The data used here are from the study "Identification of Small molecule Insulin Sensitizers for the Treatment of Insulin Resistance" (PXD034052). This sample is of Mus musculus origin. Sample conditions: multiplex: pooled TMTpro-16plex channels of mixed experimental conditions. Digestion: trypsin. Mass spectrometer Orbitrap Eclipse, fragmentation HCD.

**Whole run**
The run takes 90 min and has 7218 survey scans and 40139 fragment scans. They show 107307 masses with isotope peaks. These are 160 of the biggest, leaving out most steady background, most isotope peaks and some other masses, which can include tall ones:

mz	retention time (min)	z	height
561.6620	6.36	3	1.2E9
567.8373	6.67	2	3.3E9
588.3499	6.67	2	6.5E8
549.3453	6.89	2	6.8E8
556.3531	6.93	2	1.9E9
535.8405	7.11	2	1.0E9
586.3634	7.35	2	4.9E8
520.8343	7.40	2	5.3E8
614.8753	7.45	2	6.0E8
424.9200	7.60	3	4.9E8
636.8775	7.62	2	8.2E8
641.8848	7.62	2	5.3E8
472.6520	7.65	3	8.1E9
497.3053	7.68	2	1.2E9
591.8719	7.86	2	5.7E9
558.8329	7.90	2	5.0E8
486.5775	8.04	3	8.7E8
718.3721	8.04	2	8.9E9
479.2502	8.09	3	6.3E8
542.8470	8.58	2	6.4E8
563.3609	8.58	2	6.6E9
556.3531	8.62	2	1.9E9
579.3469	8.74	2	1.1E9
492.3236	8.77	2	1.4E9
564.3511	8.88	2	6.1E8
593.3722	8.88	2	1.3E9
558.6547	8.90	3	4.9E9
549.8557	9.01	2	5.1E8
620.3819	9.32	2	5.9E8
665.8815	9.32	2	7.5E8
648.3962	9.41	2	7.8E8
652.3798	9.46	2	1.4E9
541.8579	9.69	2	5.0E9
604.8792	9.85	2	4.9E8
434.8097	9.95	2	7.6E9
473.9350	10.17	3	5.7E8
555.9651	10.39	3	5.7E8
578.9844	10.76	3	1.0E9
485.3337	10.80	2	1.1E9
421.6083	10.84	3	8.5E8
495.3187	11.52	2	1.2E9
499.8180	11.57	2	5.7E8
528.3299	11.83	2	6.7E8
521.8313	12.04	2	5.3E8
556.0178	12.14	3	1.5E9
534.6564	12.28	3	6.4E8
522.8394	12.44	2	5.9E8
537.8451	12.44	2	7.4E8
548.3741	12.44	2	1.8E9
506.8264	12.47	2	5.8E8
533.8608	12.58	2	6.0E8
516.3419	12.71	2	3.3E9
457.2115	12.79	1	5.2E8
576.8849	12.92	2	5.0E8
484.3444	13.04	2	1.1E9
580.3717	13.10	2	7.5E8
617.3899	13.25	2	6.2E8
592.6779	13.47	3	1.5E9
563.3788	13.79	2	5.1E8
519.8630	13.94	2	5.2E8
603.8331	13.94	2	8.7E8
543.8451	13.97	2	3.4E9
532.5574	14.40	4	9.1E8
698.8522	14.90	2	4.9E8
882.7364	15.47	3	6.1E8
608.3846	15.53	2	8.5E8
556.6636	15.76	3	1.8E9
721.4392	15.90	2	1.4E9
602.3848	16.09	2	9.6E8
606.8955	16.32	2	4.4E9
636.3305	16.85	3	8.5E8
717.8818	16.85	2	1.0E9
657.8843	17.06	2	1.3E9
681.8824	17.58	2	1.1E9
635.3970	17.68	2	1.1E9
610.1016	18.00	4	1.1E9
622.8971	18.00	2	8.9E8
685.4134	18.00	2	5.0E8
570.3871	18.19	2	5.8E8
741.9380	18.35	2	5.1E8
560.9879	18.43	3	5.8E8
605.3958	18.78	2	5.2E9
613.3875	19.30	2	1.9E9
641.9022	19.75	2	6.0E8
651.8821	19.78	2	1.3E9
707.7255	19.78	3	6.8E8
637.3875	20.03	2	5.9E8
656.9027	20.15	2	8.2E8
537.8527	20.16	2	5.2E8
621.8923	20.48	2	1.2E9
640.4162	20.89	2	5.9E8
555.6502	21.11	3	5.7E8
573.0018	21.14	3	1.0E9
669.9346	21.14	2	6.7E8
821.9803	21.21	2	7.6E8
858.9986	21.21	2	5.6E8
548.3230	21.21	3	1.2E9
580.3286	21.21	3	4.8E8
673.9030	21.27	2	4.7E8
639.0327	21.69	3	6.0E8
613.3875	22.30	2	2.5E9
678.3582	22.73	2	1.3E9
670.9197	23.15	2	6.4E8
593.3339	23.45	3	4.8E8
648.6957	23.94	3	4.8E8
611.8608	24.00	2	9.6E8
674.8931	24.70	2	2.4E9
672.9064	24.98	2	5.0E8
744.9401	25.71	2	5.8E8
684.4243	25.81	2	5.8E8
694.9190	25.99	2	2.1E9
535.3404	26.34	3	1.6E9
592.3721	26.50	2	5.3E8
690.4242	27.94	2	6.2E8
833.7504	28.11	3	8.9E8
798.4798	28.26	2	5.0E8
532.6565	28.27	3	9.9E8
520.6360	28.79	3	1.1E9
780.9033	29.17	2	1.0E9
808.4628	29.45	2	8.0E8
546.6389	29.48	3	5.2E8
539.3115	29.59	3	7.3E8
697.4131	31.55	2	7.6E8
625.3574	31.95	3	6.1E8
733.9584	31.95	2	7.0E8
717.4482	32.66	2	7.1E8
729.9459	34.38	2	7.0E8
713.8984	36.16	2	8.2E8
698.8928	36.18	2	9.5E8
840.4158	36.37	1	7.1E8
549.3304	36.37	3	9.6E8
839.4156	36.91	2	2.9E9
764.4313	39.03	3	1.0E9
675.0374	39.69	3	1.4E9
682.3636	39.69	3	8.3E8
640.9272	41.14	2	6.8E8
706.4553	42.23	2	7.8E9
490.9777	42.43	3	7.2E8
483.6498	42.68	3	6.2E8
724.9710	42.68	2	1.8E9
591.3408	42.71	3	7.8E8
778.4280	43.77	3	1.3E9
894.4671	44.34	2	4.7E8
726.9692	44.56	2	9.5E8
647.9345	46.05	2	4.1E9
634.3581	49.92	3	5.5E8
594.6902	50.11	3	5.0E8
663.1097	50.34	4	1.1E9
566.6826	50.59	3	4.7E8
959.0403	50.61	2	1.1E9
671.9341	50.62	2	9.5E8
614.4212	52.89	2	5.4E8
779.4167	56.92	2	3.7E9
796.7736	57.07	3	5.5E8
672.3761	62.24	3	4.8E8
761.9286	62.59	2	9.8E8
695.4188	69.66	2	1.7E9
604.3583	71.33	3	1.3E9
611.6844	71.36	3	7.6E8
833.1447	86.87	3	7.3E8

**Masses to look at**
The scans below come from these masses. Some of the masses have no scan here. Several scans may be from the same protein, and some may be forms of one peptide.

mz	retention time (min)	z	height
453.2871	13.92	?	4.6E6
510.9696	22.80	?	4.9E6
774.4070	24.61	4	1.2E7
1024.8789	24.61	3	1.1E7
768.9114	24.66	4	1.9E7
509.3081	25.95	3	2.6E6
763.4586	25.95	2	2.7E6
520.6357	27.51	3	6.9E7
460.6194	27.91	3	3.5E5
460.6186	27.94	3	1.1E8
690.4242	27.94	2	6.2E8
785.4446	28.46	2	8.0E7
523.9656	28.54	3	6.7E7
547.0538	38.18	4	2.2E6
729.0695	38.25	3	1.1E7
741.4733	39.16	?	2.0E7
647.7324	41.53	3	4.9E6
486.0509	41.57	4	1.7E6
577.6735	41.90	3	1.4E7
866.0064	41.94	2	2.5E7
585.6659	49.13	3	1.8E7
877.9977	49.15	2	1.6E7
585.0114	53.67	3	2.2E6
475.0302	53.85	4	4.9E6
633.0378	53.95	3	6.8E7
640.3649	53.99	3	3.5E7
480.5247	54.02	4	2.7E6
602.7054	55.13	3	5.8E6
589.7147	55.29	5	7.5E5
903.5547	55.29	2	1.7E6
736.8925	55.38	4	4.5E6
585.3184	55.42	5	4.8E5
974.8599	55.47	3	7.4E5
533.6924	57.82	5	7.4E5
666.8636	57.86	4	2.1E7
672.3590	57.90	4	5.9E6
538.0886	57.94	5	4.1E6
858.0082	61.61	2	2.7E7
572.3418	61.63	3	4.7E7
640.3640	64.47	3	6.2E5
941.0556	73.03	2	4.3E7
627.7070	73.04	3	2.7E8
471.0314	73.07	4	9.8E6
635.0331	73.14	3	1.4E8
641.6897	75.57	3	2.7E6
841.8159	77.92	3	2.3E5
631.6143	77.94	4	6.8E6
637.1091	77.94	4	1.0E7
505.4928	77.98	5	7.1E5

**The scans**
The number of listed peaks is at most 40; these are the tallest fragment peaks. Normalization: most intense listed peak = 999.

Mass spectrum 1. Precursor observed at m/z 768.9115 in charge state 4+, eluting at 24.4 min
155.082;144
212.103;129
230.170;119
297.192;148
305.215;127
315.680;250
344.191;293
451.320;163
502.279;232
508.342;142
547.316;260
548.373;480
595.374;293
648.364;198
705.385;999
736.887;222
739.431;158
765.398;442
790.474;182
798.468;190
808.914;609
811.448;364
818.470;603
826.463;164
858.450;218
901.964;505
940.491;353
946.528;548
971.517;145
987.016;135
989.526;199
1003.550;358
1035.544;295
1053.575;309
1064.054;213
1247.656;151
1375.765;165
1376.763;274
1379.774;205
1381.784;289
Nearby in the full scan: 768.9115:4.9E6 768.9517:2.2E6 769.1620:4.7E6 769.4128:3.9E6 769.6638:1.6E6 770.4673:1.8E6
What each peak is: b5 705.39, y13^2 808.91, b6 818.47, b7 946.53, y15^2 901.96, y12^2 765.40, y5 811.45, b8 1003.55, y6 940.49, y7 1053.58, y18^2 1035.54, y3 595.37, b3 547.32, y11^2 736.89, y14^2 858.45, y19^2 1064.05, b4 648.36, a6 790.47, y1 451.32, y9 1247.66, internal GP 155.08, y2 508.34, y17^2 987.02, internal GPG 212.10, whole tag 305.22
Top hit: [+304.2071]-GGQTGLQGPGLSVSGPQGHLESESGK[+304.2071]
Certainty: 99%
Source protein: AHNAK nucleoprotein (Ahnak, E9Q616)

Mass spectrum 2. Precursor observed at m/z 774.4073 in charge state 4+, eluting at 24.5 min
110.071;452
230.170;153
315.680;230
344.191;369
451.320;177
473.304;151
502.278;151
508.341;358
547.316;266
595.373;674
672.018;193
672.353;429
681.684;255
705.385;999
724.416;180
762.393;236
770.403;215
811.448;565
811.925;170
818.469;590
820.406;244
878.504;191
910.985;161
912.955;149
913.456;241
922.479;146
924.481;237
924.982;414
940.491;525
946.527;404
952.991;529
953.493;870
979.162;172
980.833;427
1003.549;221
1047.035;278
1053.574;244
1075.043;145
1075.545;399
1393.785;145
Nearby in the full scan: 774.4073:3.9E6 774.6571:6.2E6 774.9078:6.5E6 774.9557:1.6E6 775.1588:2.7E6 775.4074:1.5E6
What each peak is: -
Top hit: no confident match

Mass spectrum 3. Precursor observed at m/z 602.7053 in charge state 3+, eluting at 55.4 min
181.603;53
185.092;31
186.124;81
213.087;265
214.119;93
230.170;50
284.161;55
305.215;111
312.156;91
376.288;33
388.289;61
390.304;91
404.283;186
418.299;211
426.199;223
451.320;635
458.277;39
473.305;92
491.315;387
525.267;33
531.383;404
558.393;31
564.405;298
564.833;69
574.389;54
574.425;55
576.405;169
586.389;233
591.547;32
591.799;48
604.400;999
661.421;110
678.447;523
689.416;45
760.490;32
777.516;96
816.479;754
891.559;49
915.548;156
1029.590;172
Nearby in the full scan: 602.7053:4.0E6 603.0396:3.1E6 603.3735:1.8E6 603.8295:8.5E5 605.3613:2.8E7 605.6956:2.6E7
What each peak is: b3 604.40, b5 816.48, y1 451.32, y3 678.45, b2 491.32, y2 564.41, internal PD 213.09, b3-H2O 586.39, internal PDVN 426.20, b1 404.28, b7 1029.59, a3 576.41, b6 915.55, whole tag 305.22, y3-NH3 661.42, y4 777.52, internal VN 214.12, b2-H2O 473.31, internal PDV 312.16, internal VN-CO 186.12, y5 891.56, a1 376.29, internal PDVNV 525.27, y4-NH3 760.49, internal PD-CO 185.09
Top hit: [+304.2071]-VSIPDVNVNLK[+304.2071]
Certainty: 99%
Source protein: AHNAK nucleoprotein (Ahnak, E9Q616)

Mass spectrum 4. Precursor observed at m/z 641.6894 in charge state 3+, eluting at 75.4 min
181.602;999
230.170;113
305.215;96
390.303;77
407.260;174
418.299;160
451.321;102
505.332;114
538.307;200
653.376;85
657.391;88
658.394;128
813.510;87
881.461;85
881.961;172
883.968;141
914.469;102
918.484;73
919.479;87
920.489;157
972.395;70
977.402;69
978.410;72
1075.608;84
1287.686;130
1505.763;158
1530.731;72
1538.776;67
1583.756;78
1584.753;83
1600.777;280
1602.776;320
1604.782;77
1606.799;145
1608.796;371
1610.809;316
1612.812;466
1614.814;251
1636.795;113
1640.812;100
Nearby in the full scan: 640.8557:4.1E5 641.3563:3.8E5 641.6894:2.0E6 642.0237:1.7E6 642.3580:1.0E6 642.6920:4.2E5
What each peak is: -
Top hit: no confident match

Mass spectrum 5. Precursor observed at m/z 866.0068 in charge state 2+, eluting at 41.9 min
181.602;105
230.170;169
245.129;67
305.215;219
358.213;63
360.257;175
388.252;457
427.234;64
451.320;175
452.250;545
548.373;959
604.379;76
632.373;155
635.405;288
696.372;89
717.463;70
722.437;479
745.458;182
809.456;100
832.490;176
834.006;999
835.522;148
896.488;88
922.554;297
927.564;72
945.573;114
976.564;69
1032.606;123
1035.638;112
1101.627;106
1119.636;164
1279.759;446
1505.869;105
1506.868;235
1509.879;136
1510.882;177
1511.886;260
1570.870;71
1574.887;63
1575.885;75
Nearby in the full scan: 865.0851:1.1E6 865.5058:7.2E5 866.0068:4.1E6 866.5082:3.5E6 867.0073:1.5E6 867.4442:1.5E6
What each peak is: p-CH4SO^2 834.01, y2 548.37, b1 452.25, y4 722.44, y9 1279.76, y6 922.55, y3 635.41, whole tag 305.22, b4-CH4SO 745.46, b5-CH4SO 832.49, y1 451.32, b8-CH4SO 1119.64, b3-CH4SO 632.37, y5 835.52, b7-CH4SO 1032.61, b6-CH4SO 945.57, y7 1035.64, b4 809.46, b3 696.37, b5 896.49, internal PF 245.13, internal PFL 358.21
Top hit: [+304.2071]-M[+15.9949]PFLSISSPK[+304.2071]
Certainty: 99%
Source protein: AHNAK nucleoprotein (Ahnak, E9Q616)

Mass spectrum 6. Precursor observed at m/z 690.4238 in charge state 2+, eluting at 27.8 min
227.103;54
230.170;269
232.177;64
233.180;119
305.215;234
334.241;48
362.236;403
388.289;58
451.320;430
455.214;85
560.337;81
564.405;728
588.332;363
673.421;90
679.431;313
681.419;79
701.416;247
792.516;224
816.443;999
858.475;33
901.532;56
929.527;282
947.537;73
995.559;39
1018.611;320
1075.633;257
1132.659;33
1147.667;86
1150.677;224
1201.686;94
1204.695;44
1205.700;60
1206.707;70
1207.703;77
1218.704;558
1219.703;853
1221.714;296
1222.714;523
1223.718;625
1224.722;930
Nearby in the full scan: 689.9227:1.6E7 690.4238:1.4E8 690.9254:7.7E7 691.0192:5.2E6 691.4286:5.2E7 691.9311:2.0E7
What each peak is: b5 816.44, y2 564.41, y1 451.32, b1 362.24, b3 588.33, y6 1018.61, y3 679.43, b6 929.53, b4 701.42, whole tag 305.22, y4 792.52, a4 673.42, internal PELD 455.21, a3 560.34, p-H2O^2 681.42, a6 901.53, internal PE 227.10, a1 334.24
Top hit: [+304.2071]-GPELDLK[+304.2071]
Certainty: 95%
Source protein: AHNAK nucleoprotein (Ahnak, E9Q616)

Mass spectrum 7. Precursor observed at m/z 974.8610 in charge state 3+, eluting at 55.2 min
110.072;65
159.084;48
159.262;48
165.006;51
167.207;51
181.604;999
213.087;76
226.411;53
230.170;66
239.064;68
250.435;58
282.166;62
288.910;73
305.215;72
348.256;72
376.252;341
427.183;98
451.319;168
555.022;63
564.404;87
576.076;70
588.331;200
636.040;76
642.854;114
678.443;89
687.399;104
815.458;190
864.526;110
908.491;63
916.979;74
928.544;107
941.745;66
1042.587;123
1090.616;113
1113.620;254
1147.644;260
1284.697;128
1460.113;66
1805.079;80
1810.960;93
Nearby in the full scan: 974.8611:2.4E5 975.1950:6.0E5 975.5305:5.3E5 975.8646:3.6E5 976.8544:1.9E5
What each peak is: b1 376.25, y7 1147.64, b8 1113.62, b3 588.33, b5 815.46, y1 451.32, y8 1284.70, b7 1042.59, y8^2 642.85, y6 1090.62, y4 864.53, b6 928.54, b4 687.40, internal PDVD 427.18, y3 678.44, y2 564.40, internal PD 213.09, b15^2 916.98, whole tag 305.22, a1 348.26, imm H 110.07
Top hit: [+304.2071]-APDVQLNAPDVDVHGPEWNLK[+304.2071]
Certainty: 99%
Source protein: AHNAK nucleoprotein (Ahnak, E9Q616)

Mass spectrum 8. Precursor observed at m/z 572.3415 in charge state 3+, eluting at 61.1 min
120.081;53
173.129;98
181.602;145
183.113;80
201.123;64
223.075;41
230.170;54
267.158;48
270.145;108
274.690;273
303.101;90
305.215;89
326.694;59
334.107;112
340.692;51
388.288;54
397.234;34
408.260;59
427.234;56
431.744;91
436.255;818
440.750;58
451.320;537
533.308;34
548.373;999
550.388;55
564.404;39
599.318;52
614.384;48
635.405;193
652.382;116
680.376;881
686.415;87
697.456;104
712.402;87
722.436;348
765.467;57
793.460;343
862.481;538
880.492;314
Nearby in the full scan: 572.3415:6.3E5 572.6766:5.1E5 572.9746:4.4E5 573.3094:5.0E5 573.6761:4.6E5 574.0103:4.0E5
Relative to scan 5, the neutral mass is about 16.00 Da lighter. Shared peaks include scan 5's y1, y2, y3 and y4. Moved by the same mass: that scan's b1 to 436.26, b3 to 680.38, b4 to 793.46, b5 to 880.49.
What each peak is: y2 548.37, b3 680.38, b1 436.26, b5-H2O 862.48, y1 451.32, y4 722.44, b4 793.46, b5 880.49, y2^2 274.69, y3 635.41, a3 652.38, internal LS-CO 173.13, whole tag 305.22, internal LS-H2O 183.11, internal LS 201.12, a1 408.26, a4 765.47, imm F 120.08, b2 533.31
Top hit: [+304.2071]-MPFLSISSPK[+304.2071]
Certainty: 99%
Source protein: AHNAK nucleoprotein (Ahnak, E9Q616)

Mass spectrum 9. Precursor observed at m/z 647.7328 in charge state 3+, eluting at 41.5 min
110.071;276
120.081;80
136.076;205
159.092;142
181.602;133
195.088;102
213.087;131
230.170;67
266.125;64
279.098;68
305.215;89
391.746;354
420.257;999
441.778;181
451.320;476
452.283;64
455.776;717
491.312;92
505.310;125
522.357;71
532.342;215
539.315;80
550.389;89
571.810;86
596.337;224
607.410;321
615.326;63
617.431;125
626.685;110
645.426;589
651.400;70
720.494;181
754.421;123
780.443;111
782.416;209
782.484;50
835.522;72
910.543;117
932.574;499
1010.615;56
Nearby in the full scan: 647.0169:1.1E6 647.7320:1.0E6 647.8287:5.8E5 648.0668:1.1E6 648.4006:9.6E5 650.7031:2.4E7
What each peak is: b6^2 420.26, b7^2 455.78, b4 645.43, y6 932.57, y1 451.32, b5^2 391.75, y3 607.41, imm H 110.07, b3 532.34, y4 720.49, internal PD 213.09, b8^2 505.31, a4 617.43, b7 910.54, internal HG 195.09, y2 550.39, whole tag 305.22, y5 835.52, internal HGA 266.13, b5 782.48
Top hit: [+304.2071]-GLGLHGAVPDIGVK[+304.2071]
Certainty: 99%
Source protein: AHNAK nucleoprotein (Ahnak, E9Q616)

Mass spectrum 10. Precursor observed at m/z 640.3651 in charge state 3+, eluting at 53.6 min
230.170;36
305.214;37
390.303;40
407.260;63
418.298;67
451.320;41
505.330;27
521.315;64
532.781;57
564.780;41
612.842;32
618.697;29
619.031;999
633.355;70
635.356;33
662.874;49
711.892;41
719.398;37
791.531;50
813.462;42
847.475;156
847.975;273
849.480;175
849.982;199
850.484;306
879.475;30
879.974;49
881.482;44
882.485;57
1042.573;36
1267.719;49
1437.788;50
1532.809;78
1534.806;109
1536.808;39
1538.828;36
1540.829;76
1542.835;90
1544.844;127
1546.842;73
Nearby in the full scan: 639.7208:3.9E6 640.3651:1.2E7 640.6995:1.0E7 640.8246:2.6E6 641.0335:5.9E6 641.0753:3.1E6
What each peak is: p-CH4SO^3 619.03, b1 418.30, y6^2 521.32, y10-CH4SO 1437.79, y4 791.53, y8 1267.72, y1 451.32, a1 390.30, whole tag 305.21, b2 505.33
Top hit: [+304.2071]-ISM[+15.9949]PEIDLNLK[+304.2071] and a sodium ion in place of a proton (+21.982 Da), position not fixed by the fragments
Certainty: 40%
Source protein: AHNAK nucleoprotein (Ahnak, E9Q616), if the peptide is right

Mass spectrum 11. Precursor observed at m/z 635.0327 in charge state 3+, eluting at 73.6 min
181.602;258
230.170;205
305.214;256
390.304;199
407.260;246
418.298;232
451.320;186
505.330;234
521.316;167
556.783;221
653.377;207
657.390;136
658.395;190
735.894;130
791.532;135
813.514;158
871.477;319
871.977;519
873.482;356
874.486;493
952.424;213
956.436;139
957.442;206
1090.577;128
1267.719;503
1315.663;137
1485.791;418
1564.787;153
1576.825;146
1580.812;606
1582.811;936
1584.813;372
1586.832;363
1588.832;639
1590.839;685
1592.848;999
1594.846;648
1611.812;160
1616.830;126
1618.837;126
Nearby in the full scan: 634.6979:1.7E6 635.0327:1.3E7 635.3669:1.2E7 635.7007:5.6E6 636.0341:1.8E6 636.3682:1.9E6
What each peak is: -
Top hit: not identified

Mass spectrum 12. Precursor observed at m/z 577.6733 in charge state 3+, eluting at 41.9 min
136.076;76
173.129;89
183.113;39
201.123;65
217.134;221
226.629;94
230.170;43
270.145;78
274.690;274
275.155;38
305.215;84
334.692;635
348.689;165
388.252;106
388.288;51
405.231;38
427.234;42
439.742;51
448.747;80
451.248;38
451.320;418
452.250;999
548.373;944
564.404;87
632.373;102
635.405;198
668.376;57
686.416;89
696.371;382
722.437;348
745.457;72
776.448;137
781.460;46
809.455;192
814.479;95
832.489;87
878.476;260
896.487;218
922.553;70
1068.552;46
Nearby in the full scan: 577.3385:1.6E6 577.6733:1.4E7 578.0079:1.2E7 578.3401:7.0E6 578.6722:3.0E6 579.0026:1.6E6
Same neutral mass as scan 5, at another charge and at about the same time. Recurring here: scan 5's b3, b4, b5, y1, y2, y3, y4 and y6.
What each peak is: b1 452.25, y2 548.37, y1 451.32, b3 696.37, y4 722.44, y2^2 274.69, b5-H2O 878.48, b5 896.49, y3 635.41, b4 809.46, b3-CH4SO 632.37, internal LS-CO 173.13, b5-CH4SO 832.49, whole tag 305.22, b4-CH4SO 745.46, y6 922.55, internal LS 201.12, a3 668.38, a4 781.46, internal LS-H2O 183.11
Top hit: [+304.2071]-M[+15.9949]PFLSISSPK[+304.2071]
Certainty: 99%
Source protein: AHNAK nucleoprotein (Ahnak, E9Q616)

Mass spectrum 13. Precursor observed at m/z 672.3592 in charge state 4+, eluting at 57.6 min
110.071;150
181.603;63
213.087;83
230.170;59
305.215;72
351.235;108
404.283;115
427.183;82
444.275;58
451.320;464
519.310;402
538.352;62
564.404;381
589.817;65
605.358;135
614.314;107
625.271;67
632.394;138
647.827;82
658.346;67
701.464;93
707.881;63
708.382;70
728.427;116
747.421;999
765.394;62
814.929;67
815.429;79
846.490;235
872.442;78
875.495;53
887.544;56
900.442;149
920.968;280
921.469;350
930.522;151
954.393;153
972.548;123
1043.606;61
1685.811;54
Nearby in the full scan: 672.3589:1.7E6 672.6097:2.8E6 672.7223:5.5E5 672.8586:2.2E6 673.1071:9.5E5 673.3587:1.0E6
What each peak is: b4 747.42, y1 451.32, b2 519.31, y2 564.40, y13^2 M+1 921.47, y13^2 920.97, b5 846.49, imm H 110.07, b14^2 900.44, b3 632.39, b1 404.28, y3^2 351.24, y13^3 614.31, y3 701.46, internal PD 213.09, internal DVPD 427.18, y11^2 M+1 815.43, y12^2 872.44, whole tag 305.22, y9^2 M+1 708.38, y8^2 658.35, y11^2 814.93, y7^2 589.82, y9^2 707.88, y10^2 765.39, y4^2 444.28, y4 887.54
Top hit: [+304.2071]-VDIDVPDVDVHGPDWHLK[+304.2071] + a sodium ion in place of a proton (+21.982 Da) (site open)
Certainty: 90%
Source protein: AHNAK nucleoprotein (Ahnak, E9Q616)

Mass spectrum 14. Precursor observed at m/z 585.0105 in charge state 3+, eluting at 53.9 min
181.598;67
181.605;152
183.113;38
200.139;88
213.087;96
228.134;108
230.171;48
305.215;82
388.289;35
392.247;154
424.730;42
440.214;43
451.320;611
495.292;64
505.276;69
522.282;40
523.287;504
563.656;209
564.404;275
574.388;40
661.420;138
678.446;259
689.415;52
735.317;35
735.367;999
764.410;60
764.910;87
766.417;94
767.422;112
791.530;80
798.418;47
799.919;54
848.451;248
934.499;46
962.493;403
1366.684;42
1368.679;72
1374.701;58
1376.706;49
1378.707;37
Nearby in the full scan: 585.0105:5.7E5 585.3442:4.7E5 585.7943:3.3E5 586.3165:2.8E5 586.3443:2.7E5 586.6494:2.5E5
What each peak is: b4 735.37, y1 451.32, b2 523.29, b6 962.49, y2 564.40, y3 678.45, b5 848.45, b1 392.25, y3-NH3 661.42, internal LN 228.13, internal PD 213.09, internal LN-CO 200.14, whole tag 305.22, y4 791.53, b2-H2O 505.28, a2 495.29, a6 934.50, internal PDLN 440.21
Top hit: [+304.2071]-SMPDLNLNLK[+304.2071]
Certainty: 99%
Source protein: AHNAK nucleoprotein (Ahnak, E9Q616)

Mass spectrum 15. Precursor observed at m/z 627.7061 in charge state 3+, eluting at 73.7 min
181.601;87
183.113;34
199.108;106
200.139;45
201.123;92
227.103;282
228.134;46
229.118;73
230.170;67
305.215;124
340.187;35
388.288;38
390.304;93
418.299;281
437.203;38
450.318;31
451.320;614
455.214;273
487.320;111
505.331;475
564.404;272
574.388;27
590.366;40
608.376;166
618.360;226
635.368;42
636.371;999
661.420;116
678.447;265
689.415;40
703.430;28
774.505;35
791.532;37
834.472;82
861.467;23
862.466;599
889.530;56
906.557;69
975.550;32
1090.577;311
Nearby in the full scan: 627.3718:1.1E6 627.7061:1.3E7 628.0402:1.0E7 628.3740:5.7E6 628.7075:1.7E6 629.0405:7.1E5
What each peak is: b3 636.37, y1 451.32, b5 862.47, b2 505.33, b7 1090.58, internal PE 227.10, b1 418.30, internal PEID 455.21, y2 564.40, y3 678.45, b3-H2O 618.36, a3 608.38, whole tag 305.22, y3-NH3 661.42, b2-H2O 487.32, internal PE-CO 199.11, a1 390.30, internal ID-CO 201.12, a5 834.47, internal ID 229.12, y5 906.56, y5-NH3 889.53, internal LN 228.13, internal LN-CO 200.14, y4 791.53, y4-NH3 774.51, internal PEI 340.19, b6 975.55
Top hit: [+304.2071]-ISMPEIDLNLK[+304.2071]
Certainty: 99%
Source protein: AHNAK nucleoprotein (Ahnak, E9Q616)

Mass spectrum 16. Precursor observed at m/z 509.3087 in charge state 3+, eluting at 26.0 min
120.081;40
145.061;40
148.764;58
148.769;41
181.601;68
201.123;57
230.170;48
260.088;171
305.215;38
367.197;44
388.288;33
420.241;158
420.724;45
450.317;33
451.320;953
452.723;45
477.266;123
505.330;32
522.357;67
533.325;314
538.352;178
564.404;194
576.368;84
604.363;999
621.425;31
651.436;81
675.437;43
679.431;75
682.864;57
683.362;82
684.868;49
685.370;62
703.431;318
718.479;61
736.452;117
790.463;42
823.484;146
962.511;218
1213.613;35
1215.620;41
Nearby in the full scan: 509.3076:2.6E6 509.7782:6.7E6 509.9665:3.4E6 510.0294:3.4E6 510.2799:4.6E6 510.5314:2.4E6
What each peak is: b3 604.36, y1 451.32, b4 703.43, b2 533.33, b7 962.51, y2 564.40, internal SGD 260.09, b1 420.24, y5 823.48, y4 736.45, a3 576.37, y3 679.43, a4 675.44, b5 790.46, internal SG 145.06, whole tag 305.22, a2 505.33
Top hit: [+304.2071]-DLAVSGDIK[+304.2071]
Certainty: 99%
Source protein: AHNAK nucleoprotein (Ahnak, E9Q616)

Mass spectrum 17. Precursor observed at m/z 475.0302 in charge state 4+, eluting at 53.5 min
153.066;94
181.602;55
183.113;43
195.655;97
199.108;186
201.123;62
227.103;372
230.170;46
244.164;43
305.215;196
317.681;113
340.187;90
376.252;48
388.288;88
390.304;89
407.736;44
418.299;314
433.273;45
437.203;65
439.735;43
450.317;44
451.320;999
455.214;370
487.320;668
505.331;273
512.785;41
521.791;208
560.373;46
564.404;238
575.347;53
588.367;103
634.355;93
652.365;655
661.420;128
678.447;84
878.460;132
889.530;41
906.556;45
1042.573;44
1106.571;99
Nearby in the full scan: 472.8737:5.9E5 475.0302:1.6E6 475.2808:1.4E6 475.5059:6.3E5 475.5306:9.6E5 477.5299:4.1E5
Compared with scan 15, this peptide measures about 16.00 Da heavier. Recurring here: that scan's b1, b2, y1, y2, y3 and y5. Moved by the same mass: scan 15's b3 to 652.37, b5 to 878.46, b7 to 1106.57.
What each peak is: y1 451.32, b2-H2O 487.32, b3 652.37, internal PE 227.10, internal PEID 455.21, b1 418.30, b2 505.33, y2 564.40, whole tag 305.22, internal PE-CO 199.11, b5 878.46, y3-NH3 661.42, b3-CH4SO 588.37, b7 1106.57, b3-H2O 634.36, internal PEI 340.19, a1 390.30, y3 678.45, y5 906.56, b7-CH4SO 1042.57, y5-NH3 889.53
Top hit: [+304.2071]-ISM[+15.9949]PEIDLNLK[+304.2071]
Certainty: 99%
Source protein: AHNAK nucleoprotein (Ahnak, E9Q616)

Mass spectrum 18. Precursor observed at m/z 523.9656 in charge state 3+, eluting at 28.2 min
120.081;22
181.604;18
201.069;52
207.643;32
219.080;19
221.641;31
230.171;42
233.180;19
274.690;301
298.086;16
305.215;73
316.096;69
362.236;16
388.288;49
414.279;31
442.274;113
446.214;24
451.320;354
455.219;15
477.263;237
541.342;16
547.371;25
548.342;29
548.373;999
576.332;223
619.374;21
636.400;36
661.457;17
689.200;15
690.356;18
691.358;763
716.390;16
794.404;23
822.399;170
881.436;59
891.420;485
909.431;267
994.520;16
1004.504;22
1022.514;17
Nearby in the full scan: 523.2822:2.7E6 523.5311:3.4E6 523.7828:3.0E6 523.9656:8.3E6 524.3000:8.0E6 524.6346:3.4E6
What each peak is: y2 548.37, b4 691.36, b6-H2O 891.42, y1 451.32, y2^2 274.69, b6 909.43, b2 477.26, b3 576.33, b5 822.40, whole tag 305.22, a6 881.44, internal MS-H2O 201.07, a3 548.34, a5 794.40, b7-H2O 1004.50, internal MS 219.08, y3 661.46, b7 1022.51, a7 994.52, b1 362.24
Top hit: [+304.2071]-GDVDMSLPK[+304.2071]
Certainty: 99%
Source protein: AHNAK nucleoprotein (Ahnak, E9Q616)

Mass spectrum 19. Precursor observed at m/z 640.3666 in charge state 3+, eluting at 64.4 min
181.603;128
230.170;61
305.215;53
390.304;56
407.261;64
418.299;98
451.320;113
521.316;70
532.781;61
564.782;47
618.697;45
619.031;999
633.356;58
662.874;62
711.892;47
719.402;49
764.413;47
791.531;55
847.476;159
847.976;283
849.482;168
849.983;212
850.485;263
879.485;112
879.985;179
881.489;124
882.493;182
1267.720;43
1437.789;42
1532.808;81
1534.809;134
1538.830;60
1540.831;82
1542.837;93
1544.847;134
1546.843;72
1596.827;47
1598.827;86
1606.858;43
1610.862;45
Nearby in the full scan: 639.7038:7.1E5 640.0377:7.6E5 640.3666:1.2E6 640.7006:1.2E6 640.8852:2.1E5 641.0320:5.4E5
What each peak is: p-CH4SO^3 619.03, y1 451.32, b1 418.30, y6^2 521.32, a1 390.30, y4 791.53, whole tag 305.22, y8 1267.72, y10-CH4SO 1437.79
Top hit: [+304.2071]-ISM[+15.9949]PEIDLNLK[+304.2071] and a sodium ion in place of a proton (+21.982 Da), position not fixed by the fragments
Certainty: 40%
Source protein: AHNAK nucleoprotein (Ahnak, E9Q616), if the peptide is right

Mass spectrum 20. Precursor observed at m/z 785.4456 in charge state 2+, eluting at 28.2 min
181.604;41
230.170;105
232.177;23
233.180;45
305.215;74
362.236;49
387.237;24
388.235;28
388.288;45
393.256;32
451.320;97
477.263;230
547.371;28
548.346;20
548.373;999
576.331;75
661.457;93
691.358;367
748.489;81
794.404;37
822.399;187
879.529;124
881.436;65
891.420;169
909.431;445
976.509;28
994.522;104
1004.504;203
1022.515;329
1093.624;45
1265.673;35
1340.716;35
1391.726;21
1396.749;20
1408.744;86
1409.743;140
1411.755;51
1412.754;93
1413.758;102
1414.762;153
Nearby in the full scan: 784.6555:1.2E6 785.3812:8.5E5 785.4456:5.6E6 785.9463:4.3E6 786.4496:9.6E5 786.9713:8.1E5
Same neutral mass as scan 18, at another charge and at about the same time. The peaks in common include scan 18's b3, b4, b5, b6, b7, y1, y2 and y3.
What each peak is: y2 548.37, b6 909.43, b4 691.36, b7 1022.52, b2 477.26, b7-H2O 1004.50, b5 822.40, b6-H2O 891.42, y5 879.53, a7 994.52, y1 451.32, y3 661.46, y4 748.49, b3 576.33, whole tag 305.22, a6 881.44, b1 362.24, y7 1093.62, a5 794.40
Top hit: [+304.2071]-GDVDMSLPK[+304.2071]
Certainty: 99%
Source protein: AHNAK nucleoprotein (Ahnak, E9Q616)

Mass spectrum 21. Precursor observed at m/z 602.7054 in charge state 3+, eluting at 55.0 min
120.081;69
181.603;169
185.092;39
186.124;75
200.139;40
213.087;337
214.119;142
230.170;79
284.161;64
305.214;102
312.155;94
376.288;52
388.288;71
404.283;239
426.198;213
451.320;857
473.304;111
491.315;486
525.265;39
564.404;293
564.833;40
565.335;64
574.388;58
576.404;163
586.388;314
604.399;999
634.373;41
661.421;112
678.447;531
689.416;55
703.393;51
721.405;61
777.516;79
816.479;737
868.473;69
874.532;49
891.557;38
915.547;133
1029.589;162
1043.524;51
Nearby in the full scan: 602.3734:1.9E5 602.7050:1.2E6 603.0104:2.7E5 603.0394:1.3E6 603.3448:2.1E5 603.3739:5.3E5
The same precursor as scan 3 and at about the same time. The peaks in common include scan 3's b5, b6, b7, y1, y2, y3, y4 and y5.
What each peak is: b3 604.40, y1 451.32, b5 816.48, y3 678.45, b2 491.32, internal PD 213.09, b3-H2O 586.39, y2 564.40, b1 404.28, internal PDVN 426.20, a3 576.40, b7 1029.59, internal VN 214.12, b6 915.55, y3-NH3 661.42, b2-H2O 473.30, whole tag 305.21, internal PDV 312.16, y4 777.52, internal VN-CO 186.12, a1 376.29, y5-NH3 874.53, internal PD-CO 185.09, internal PDVNV 525.27, y5 891.56
Top hit: [+304.2071]-VSIPDVNVNLK[+304.2071]
Certainty: 99%
Source protein: AHNAK nucleoprotein (Ahnak, E9Q616)

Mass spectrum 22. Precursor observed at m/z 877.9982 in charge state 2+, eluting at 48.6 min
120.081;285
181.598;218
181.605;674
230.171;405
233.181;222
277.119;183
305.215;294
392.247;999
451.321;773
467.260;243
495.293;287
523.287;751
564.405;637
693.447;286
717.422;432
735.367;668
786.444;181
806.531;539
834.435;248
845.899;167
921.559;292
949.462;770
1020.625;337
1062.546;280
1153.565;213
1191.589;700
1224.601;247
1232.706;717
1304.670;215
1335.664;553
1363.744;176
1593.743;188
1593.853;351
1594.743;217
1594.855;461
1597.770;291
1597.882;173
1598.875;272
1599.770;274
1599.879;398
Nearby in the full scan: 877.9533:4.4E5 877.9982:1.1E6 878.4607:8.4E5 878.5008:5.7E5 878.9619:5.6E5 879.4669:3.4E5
What each peak is: b1 392.25, y1 451.32, b6 949.46, b2 523.29, y8 1232.71, b8 1191.59, b4 735.37, y2 564.41, y4 806.53, y6 1020.63, whole tag 305.22, y5 921.56, a2 495.29, y3 693.45, b7 1062.55, b5 834.44, b9 1304.67, y9 1363.74
Top hit: [+304.2071]-SMPDVDLELK[+304.2071]
Certainty: 99%
Source protein: AHNAK nucleoprotein (Ahnak, E9Q616)

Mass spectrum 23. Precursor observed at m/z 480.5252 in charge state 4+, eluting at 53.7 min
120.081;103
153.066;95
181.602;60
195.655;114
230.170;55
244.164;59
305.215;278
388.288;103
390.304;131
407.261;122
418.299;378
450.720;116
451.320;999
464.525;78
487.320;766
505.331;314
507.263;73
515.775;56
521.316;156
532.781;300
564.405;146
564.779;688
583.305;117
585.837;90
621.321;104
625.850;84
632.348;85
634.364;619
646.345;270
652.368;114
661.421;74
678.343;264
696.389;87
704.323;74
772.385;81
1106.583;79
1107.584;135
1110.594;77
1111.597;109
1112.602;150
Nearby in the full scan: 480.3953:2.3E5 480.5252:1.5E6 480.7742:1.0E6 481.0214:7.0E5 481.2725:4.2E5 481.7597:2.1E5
What each peak is: -
Top hit: no peptide assigned

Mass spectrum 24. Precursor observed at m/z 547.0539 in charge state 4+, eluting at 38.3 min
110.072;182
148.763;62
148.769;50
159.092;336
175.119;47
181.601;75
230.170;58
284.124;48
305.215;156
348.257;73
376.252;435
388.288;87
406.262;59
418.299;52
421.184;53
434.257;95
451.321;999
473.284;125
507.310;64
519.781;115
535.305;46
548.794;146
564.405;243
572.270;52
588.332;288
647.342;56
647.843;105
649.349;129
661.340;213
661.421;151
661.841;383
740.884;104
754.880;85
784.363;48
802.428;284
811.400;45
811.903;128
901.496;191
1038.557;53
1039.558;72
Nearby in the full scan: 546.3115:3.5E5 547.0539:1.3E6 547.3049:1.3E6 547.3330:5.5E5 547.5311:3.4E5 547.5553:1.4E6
Against scan 7, the neutral mass is about 737.37 Da lighter. Recurring here: that scan's b1, b3, y1 and y2.
What each peak is: y1 451.32, b1 376.25, imm W 159.09, b3 588.33, b5 802.43, y2 564.41, b10^2 661.34, b6 901.50, imm H 110.07, whole tag 305.22, y3-NH3 661.42, b7^2 519.78, a1 348.26, b7 1038.56, internal HGPE 421.18, internal GPE 284.12, b12^2 811.40
Top hit: [+304.2071]-APDVDVHGPEWNLK[+304.2071]
Certainty: 99%
Source protein: AHNAK nucleoprotein (Ahnak, E9Q616)

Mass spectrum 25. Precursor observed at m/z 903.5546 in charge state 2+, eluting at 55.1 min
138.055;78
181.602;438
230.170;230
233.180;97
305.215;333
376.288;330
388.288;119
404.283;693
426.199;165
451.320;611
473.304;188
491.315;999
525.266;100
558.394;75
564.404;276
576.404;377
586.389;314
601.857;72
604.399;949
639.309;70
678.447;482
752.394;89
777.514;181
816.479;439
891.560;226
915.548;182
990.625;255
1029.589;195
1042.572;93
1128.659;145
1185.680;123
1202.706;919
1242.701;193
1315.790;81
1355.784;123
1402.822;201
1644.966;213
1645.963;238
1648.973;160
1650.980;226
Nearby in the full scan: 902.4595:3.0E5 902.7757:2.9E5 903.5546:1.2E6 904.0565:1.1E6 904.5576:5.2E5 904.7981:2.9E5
The same neutral mass as scan 21, at another charge and at about the same time. Shared peaks include scan 21's b5, b6, b7, y1, y2, y3, y4 and y5.
What each peak is: b2 491.32, b3 604.40, y8 1202.71, b1 404.28, y1 451.32, y3 678.45, b5 816.48, a3 576.40, whole tag 305.22, a1 376.29, b3-H2O 586.39, y2 564.40, y6 990.63, y5 891.56, y10 1402.82, b7 1029.59, b9 1242.70, b2-H2O 473.30, b6 915.55, y4 777.51, internal PDVN 426.20, b8 1128.66, y8-NH3 1185.68, b10 1355.78, internal PDVNV 525.27, y9 1315.79, y8^2 601.86, internal PDVNVN 639.31
Top hit: [+304.2071]-VSIPDVNVNLK[+304.2071]
Certainty: 99%
Source protein: AHNAK nucleoprotein (Ahnak, E9Q616)

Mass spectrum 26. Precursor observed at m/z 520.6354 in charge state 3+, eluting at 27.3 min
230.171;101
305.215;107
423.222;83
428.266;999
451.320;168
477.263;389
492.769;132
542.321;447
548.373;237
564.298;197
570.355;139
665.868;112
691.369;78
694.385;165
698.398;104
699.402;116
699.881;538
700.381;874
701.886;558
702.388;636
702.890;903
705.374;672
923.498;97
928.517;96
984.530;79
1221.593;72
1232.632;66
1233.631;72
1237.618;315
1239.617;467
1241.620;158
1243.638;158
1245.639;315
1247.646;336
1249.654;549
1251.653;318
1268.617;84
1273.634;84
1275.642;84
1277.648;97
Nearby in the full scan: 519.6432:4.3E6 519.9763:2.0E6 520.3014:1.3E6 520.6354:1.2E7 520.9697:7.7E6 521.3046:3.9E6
What each peak is: -
Top hit: unknown

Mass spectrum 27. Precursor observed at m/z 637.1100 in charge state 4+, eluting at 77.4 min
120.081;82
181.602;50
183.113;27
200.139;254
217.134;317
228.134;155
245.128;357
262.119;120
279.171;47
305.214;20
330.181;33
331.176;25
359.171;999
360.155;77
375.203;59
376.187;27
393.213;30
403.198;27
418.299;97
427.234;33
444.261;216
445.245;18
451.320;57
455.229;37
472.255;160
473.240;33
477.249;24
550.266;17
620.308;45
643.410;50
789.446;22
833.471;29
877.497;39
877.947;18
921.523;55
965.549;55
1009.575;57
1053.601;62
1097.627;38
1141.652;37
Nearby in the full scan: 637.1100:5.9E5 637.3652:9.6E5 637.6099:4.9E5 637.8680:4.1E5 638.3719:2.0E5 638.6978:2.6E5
What each peak is: b1 418.30, imm F 120.08, y1 451.32, b3 643.41, whole tag 305.21
Top hit: [+304.2071]-LPQFGISTPGSDLDINIK[+304.2071] and a sodium ion in place of a proton (+21.982 Da), position not fixed by the fragments
Certainty: 40%
Source protein: AHNAK nucleoprotein (Ahnak, E9Q616), if the peptide is right

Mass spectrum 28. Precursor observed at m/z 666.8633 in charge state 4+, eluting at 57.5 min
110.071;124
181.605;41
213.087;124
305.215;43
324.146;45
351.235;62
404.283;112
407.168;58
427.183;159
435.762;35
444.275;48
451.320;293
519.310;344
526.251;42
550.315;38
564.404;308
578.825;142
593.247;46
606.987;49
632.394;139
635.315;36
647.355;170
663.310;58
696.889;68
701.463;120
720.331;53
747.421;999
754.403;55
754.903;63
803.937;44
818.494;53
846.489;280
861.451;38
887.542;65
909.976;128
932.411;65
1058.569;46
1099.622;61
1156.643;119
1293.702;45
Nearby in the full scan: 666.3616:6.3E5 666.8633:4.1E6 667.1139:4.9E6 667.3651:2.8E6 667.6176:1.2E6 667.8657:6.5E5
Against scan 13, this peptide measures about 21.98 Da lighter. Shared peaks include scan 13's b4, b5, y1, y2, y3, y3^2, y4 and y4^2. Shifted by that mass, divided by the ion's charge: that scan's y7^2 to 578.83, y8^2 to 647.36, y9^2 to 696.89, y10^2 to 754.40, y11^2 to 803.94.
What each peak is: b4 747.42, b2 519.31, y2 564.40, y1 451.32, b5 846.49, y8^2 647.36, internal DVPD 427.18, y7^2 578.83, b3 632.39, y13^2 909.98, imm H 110.07, internal PD 213.09, y3 701.46, y7 1156.64, b1 404.28, y9^2 696.89, y4 887.54, b11^2 754.90, y3^2 351.24, y6 1099.62, internal HGPD 407.17, internal PDVDVH 663.31, y10^2 754.40, a5 818.49, y13^3 606.99, y4^2 444.28, b7 1058.57, internal WH 324.15, y8 1293.70, y11^2 803.94, whole tag 305.22, internal PDVDV 526.25, y6^2 550.32, y12^2 861.45, y4-NH3^2 435.76
Top hit: [+304.2071]-VDIDVPDVDVHGPDWHLK[+304.2071]
Certainty: 99%
Source protein: AHNAK nucleoprotein (Ahnak, E9Q616)

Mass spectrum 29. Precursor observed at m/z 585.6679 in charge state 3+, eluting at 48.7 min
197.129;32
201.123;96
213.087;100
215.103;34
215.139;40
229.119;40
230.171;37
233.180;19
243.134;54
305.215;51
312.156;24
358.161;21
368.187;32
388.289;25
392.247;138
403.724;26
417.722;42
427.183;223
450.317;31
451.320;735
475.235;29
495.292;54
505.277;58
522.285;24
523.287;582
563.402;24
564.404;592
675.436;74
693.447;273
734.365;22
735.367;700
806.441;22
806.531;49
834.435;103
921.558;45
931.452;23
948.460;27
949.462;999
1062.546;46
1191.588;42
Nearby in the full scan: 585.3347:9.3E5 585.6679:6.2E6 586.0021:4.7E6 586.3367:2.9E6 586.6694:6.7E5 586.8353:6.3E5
The same neutral mass as scan 22, at another charge and at about the same time. Shared peaks include that scan's b6, b7, b8, y1, y2, y3, y4 and y5.
What each peak is: b6 949.46, y1 451.32, b4 735.37, y2 564.40, b2 523.29, y3 693.45, internal PDVD 427.18, b1 392.25, b5 834.44, internal PD 213.09, internal DL-CO 201.12, y3-H2O 675.44, b2-H2O 505.28, a2 495.29, internal LE 243.13, whole tag 305.22, y4 806.53, b7 1062.55, y5 921.56, b8 1191.59, internal LE-CO 215.14, internal DL 229.12, internal DV 215.10, internal PDV 312.16, b6-H2O 931.45, a5 806.44, internal DLE 358.16
Top hit: [+304.2071]-SMPDVDLELK[+304.2071]
Certainty: 99%
Source protein: AHNAK nucleoprotein (Ahnak, E9Q616)

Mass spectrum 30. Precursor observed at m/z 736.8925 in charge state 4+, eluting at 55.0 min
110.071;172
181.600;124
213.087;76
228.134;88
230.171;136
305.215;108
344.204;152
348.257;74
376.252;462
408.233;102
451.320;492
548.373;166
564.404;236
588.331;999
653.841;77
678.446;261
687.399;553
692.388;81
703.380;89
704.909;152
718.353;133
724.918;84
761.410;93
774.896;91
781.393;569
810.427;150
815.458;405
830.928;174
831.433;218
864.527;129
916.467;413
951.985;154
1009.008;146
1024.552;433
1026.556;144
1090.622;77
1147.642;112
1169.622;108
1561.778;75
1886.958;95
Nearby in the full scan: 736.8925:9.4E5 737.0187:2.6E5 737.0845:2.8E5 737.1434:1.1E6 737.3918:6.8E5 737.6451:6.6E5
Relative to scan 7, this peptide measures about 21.98 Da heavier. The peaks in common include scan 7's b4, b5, y1, y2, y3, y4, y6 and y7.
What each peak is: b3 588.33, b4 687.40, y1 451.32, b1 376.25, y13^2 916.47, b5 815.46, y3 678.45, y2 564.40, imm H 110.07, y14^2 951.99, y11^2 810.43, y15^2 1009.01, y4 864.53, y7 1147.64, whole tag 305.22, internal VQ 228.13, y9^2 692.39, y6 1090.62, internal PD 213.09, b12 1561.78, a1 348.26
Top hit: [+304.2071]-APDVQLNAPDVDVHGPEWNLK[+304.2071] with a sodium ion in place of a proton (+21.982 Da) (unlocalised)
Certainty: 90%
Source protein: AHNAK nucleoprotein (Ahnak, E9Q616)

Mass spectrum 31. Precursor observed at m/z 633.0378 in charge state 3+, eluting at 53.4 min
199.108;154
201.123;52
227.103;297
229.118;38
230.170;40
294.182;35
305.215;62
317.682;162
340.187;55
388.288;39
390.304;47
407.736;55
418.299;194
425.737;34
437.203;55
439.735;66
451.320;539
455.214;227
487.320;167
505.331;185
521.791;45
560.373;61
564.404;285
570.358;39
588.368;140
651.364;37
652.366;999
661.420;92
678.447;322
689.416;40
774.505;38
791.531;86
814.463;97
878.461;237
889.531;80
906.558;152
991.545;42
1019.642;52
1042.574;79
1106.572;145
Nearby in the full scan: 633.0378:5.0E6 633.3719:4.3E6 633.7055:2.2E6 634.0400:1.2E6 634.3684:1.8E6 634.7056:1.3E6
The same neutral mass as scan 17, in a different charge state and at about the same time. Recurring here: scan 17's b2, b3, b5, b7, y1, y2, y3 and y5.
What each peak is: b3 652.37, y1 451.32, y3 678.45, internal PE 227.10, y2 564.40, b5 878.46, internal PEID 455.21, b1 418.30, b2 505.33, b2-H2O 487.32, internal PE-CO 199.11, y5 906.56, b7 1106.57, b3-CH4SO 588.37, b5-CH4SO 814.46, y3-NH3 661.42, y4 791.53, y5-NH3 889.53, b7-CH4SO 1042.57, whole tag 305.22, internal PEI 340.19, y6 1019.64, internal ID-CO 201.12, a1 390.30, b6 991.55, y4-NH3 774.51, internal ID 229.12
Top hit: [+304.2071]-ISM[+15.9949]PEIDLNLK[+304.2071]
Certainty: 99%
Source protein: AHNAK nucleoprotein (Ahnak, E9Q616)

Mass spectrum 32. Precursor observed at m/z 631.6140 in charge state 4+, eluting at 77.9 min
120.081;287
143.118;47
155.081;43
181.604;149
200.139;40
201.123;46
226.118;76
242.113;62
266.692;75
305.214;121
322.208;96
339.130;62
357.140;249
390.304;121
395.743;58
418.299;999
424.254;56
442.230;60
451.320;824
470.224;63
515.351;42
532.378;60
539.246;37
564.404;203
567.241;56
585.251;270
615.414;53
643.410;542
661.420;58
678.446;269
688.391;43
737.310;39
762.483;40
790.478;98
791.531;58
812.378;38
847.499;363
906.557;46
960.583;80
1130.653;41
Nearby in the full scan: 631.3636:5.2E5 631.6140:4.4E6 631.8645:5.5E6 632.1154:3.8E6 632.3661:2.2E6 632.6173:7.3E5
What each peak is: b1 418.30, y1 451.32, b3 643.41, b5 847.50, imm F 120.08, internal PGSDLD 585.25, y3 678.45, internal PGSD 357.14, y2 564.40, a1 390.30, whole tag 305.21, b4 790.48, b6 960.58, internal PQ 226.12, internal PGSDL 470.22, internal PGS 242.11, y4 791.53, y3-NH3 661.42, a3 615.41, internal IS 201.12, y5 906.56, y10^2 688.39, internal PG 155.08, b2 515.35, b8-H2O 1130.65, a4 762.48
Top hit: [+304.2071]-LPQFGISTPGSDLDINIK[+304.2071]
Certainty: 99%
Source protein: AHNAK nucleoprotein (Ahnak, E9Q616)

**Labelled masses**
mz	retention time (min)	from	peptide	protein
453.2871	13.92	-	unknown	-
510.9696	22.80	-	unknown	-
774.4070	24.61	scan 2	unknown	-
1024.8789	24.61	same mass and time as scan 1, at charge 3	[+304.2071]-GGQTGLQGPGLSVSGPQGHLESESGK[+304.2071]	Ahnak
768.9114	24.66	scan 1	[+304.2071]-GGQTGLQGPGLSVSGPQGHLESESGK[+304.2071]	Ahnak
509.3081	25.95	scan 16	[+304.2071]-DLAVSGDIK[+304.2071]	Ahnak
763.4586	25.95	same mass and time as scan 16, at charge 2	[+304.2071]-DLAVSGDIK[+304.2071]	Ahnak
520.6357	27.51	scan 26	unknown	-
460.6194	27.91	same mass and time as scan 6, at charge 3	[+304.2071]-GPELDLK[+304.2071]	Ahnak
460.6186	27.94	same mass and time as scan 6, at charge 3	[+304.2071]-GPELDLK[+304.2071]	Ahnak
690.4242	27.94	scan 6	[+304.2071]-GPELDLK[+304.2071]	Ahnak
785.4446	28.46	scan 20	[+304.2071]-GDVDMSLPK[+304.2071]	Ahnak
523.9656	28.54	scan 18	[+304.2071]-GDVDMSLPK[+304.2071]	Ahnak
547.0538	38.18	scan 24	[+304.2071]-APDVDVHGPEWNLK[+304.2071]	Ahnak
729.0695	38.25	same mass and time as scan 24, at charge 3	[+304.2071]-APDVDVHGPEWNLK[+304.2071]	Ahnak
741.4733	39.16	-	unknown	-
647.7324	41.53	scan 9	[+304.2071]-GLGLHGAVPDIGVK[+304.2071]	Ahnak
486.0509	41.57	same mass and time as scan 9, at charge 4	[+304.2071]-GLGLHGAVPDIGVK[+304.2071]	Ahnak
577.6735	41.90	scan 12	[+304.2071]-M[+15.9949]PFLSISSPK[+304.2071]	Ahnak
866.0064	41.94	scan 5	[+304.2071]-M[+15.9949]PFLSISSPK[+304.2071]	Ahnak
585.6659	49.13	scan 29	[+304.2071]-SMPDVDLELK[+304.2071]	Ahnak
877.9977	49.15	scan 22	[+304.2071]-SMPDVDLELK[+304.2071]	Ahnak
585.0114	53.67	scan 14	[+304.2071]-SMPDLNLNLK[+304.2071]	Ahnak
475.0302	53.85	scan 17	[+304.2071]-ISM[+15.9949]PEIDLNLK[+304.2071]	Ahnak
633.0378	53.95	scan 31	[+304.2071]-ISM[+15.9949]PEIDLNLK[+304.2071]	Ahnak
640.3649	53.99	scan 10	[+304.2071]-ISM[+15.9949]PEIDLNLK[+304.2071] and a sodium ion in place of a proton (+21.982 Da), position not fixed by the fragments (only a guess)	Ahnak, if the peptide is right
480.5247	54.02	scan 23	unknown	-
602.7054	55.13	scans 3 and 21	[+304.2071]-VSIPDVNVNLK[+304.2071]	Ahnak
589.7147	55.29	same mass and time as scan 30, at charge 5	[+304.2071]-APDVQLNAPDVDVHGPEWNLK[+304.2071] + a sodium ion in place of a proton (+21.982 Da) (site open)	Ahnak
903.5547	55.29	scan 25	[+304.2071]-VSIPDVNVNLK[+304.2071]	Ahnak
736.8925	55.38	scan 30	[+304.2071]-APDVQLNAPDVDVHGPEWNLK[+304.2071] and a sodium ion in place of a proton (+21.982 Da), position not fixed by the fragments	Ahnak
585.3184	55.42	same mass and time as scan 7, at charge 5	[+304.2071]-APDVQLNAPDVDVHGPEWNLK[+304.2071]	Ahnak
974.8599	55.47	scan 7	[+304.2071]-APDVQLNAPDVDVHGPEWNLK[+304.2071]	Ahnak
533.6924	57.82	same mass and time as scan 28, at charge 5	[+304.2071]-VDIDVPDVDVHGPDWHLK[+304.2071]	Ahnak
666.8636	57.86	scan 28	[+304.2071]-VDIDVPDVDVHGPDWHLK[+304.2071]	Ahnak
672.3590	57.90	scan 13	[+304.2071]-VDIDVPDVDVHGPDWHLK[+304.2071] + a sodium ion in place of a proton (+21.982 Da) (site open)	Ahnak
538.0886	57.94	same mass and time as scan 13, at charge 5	[+304.2071]-VDIDVPDVDVHGPDWHLK[+304.2071], carrying a sodium ion in place of a proton (+21.982 Da) at an undetermined site	Ahnak
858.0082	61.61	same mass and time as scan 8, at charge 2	[+304.2071]-MPFLSISSPK[+304.2071]	Ahnak
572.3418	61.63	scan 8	[+304.2071]-MPFLSISSPK[+304.2071]	Ahnak
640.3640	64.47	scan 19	[+304.2071]-ISM[+15.9949]PEIDLNLK[+304.2071], carrying a sodium ion in place of a proton (+21.982 Da) at an undetermined site (only a guess)	Ahnak, if the peptide is right
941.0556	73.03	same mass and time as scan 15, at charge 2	[+304.2071]-ISMPEIDLNLK[+304.2071]	Ahnak
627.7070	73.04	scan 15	[+304.2071]-ISMPEIDLNLK[+304.2071]	Ahnak
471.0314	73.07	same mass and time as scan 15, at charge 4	[+304.2071]-ISMPEIDLNLK[+304.2071]	Ahnak
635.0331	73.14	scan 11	unknown	-
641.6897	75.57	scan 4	unknown	-
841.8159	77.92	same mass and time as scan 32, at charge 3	[+304.2071]-LPQFGISTPGSDLDINIK[+304.2071]	Ahnak
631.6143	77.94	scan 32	[+304.2071]-LPQFGISTPGSDLDINIK[+304.2071]	Ahnak
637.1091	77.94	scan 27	[+304.2071]-LPQFGISTPGSDLDINIK[+304.2071], carrying a sodium ion in place of a proton (+21.982 Da) at an undetermined site (only a guess)	Ahnak, if the peptide is right
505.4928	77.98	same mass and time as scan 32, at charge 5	[+304.2071]-LPQFGISTPGSDLDINIK[+304.2071]	Ahnak

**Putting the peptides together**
- Scans 1, 3, 5, 6, 7, 8, 9, 12, 13, 14, 15, 16, 17, 18, 20, 21, 22, 24, 25, 28, 29, 30, 31 and 32: 14 peptides of AHNAK nucleoprotein (Ahnak, E9Q616). These scans cover residues 2327-2333, 2606-2623, 2835-2843, 2948-2957, 3021-3031, 3133-3142, 3181-3201, 4628-4637, 4974-4984, 5153-5161, 5188-5205, 5304-5317 and 5403-5428 of its 5656 residues. Scans 10, 19 and 27 may belong here too.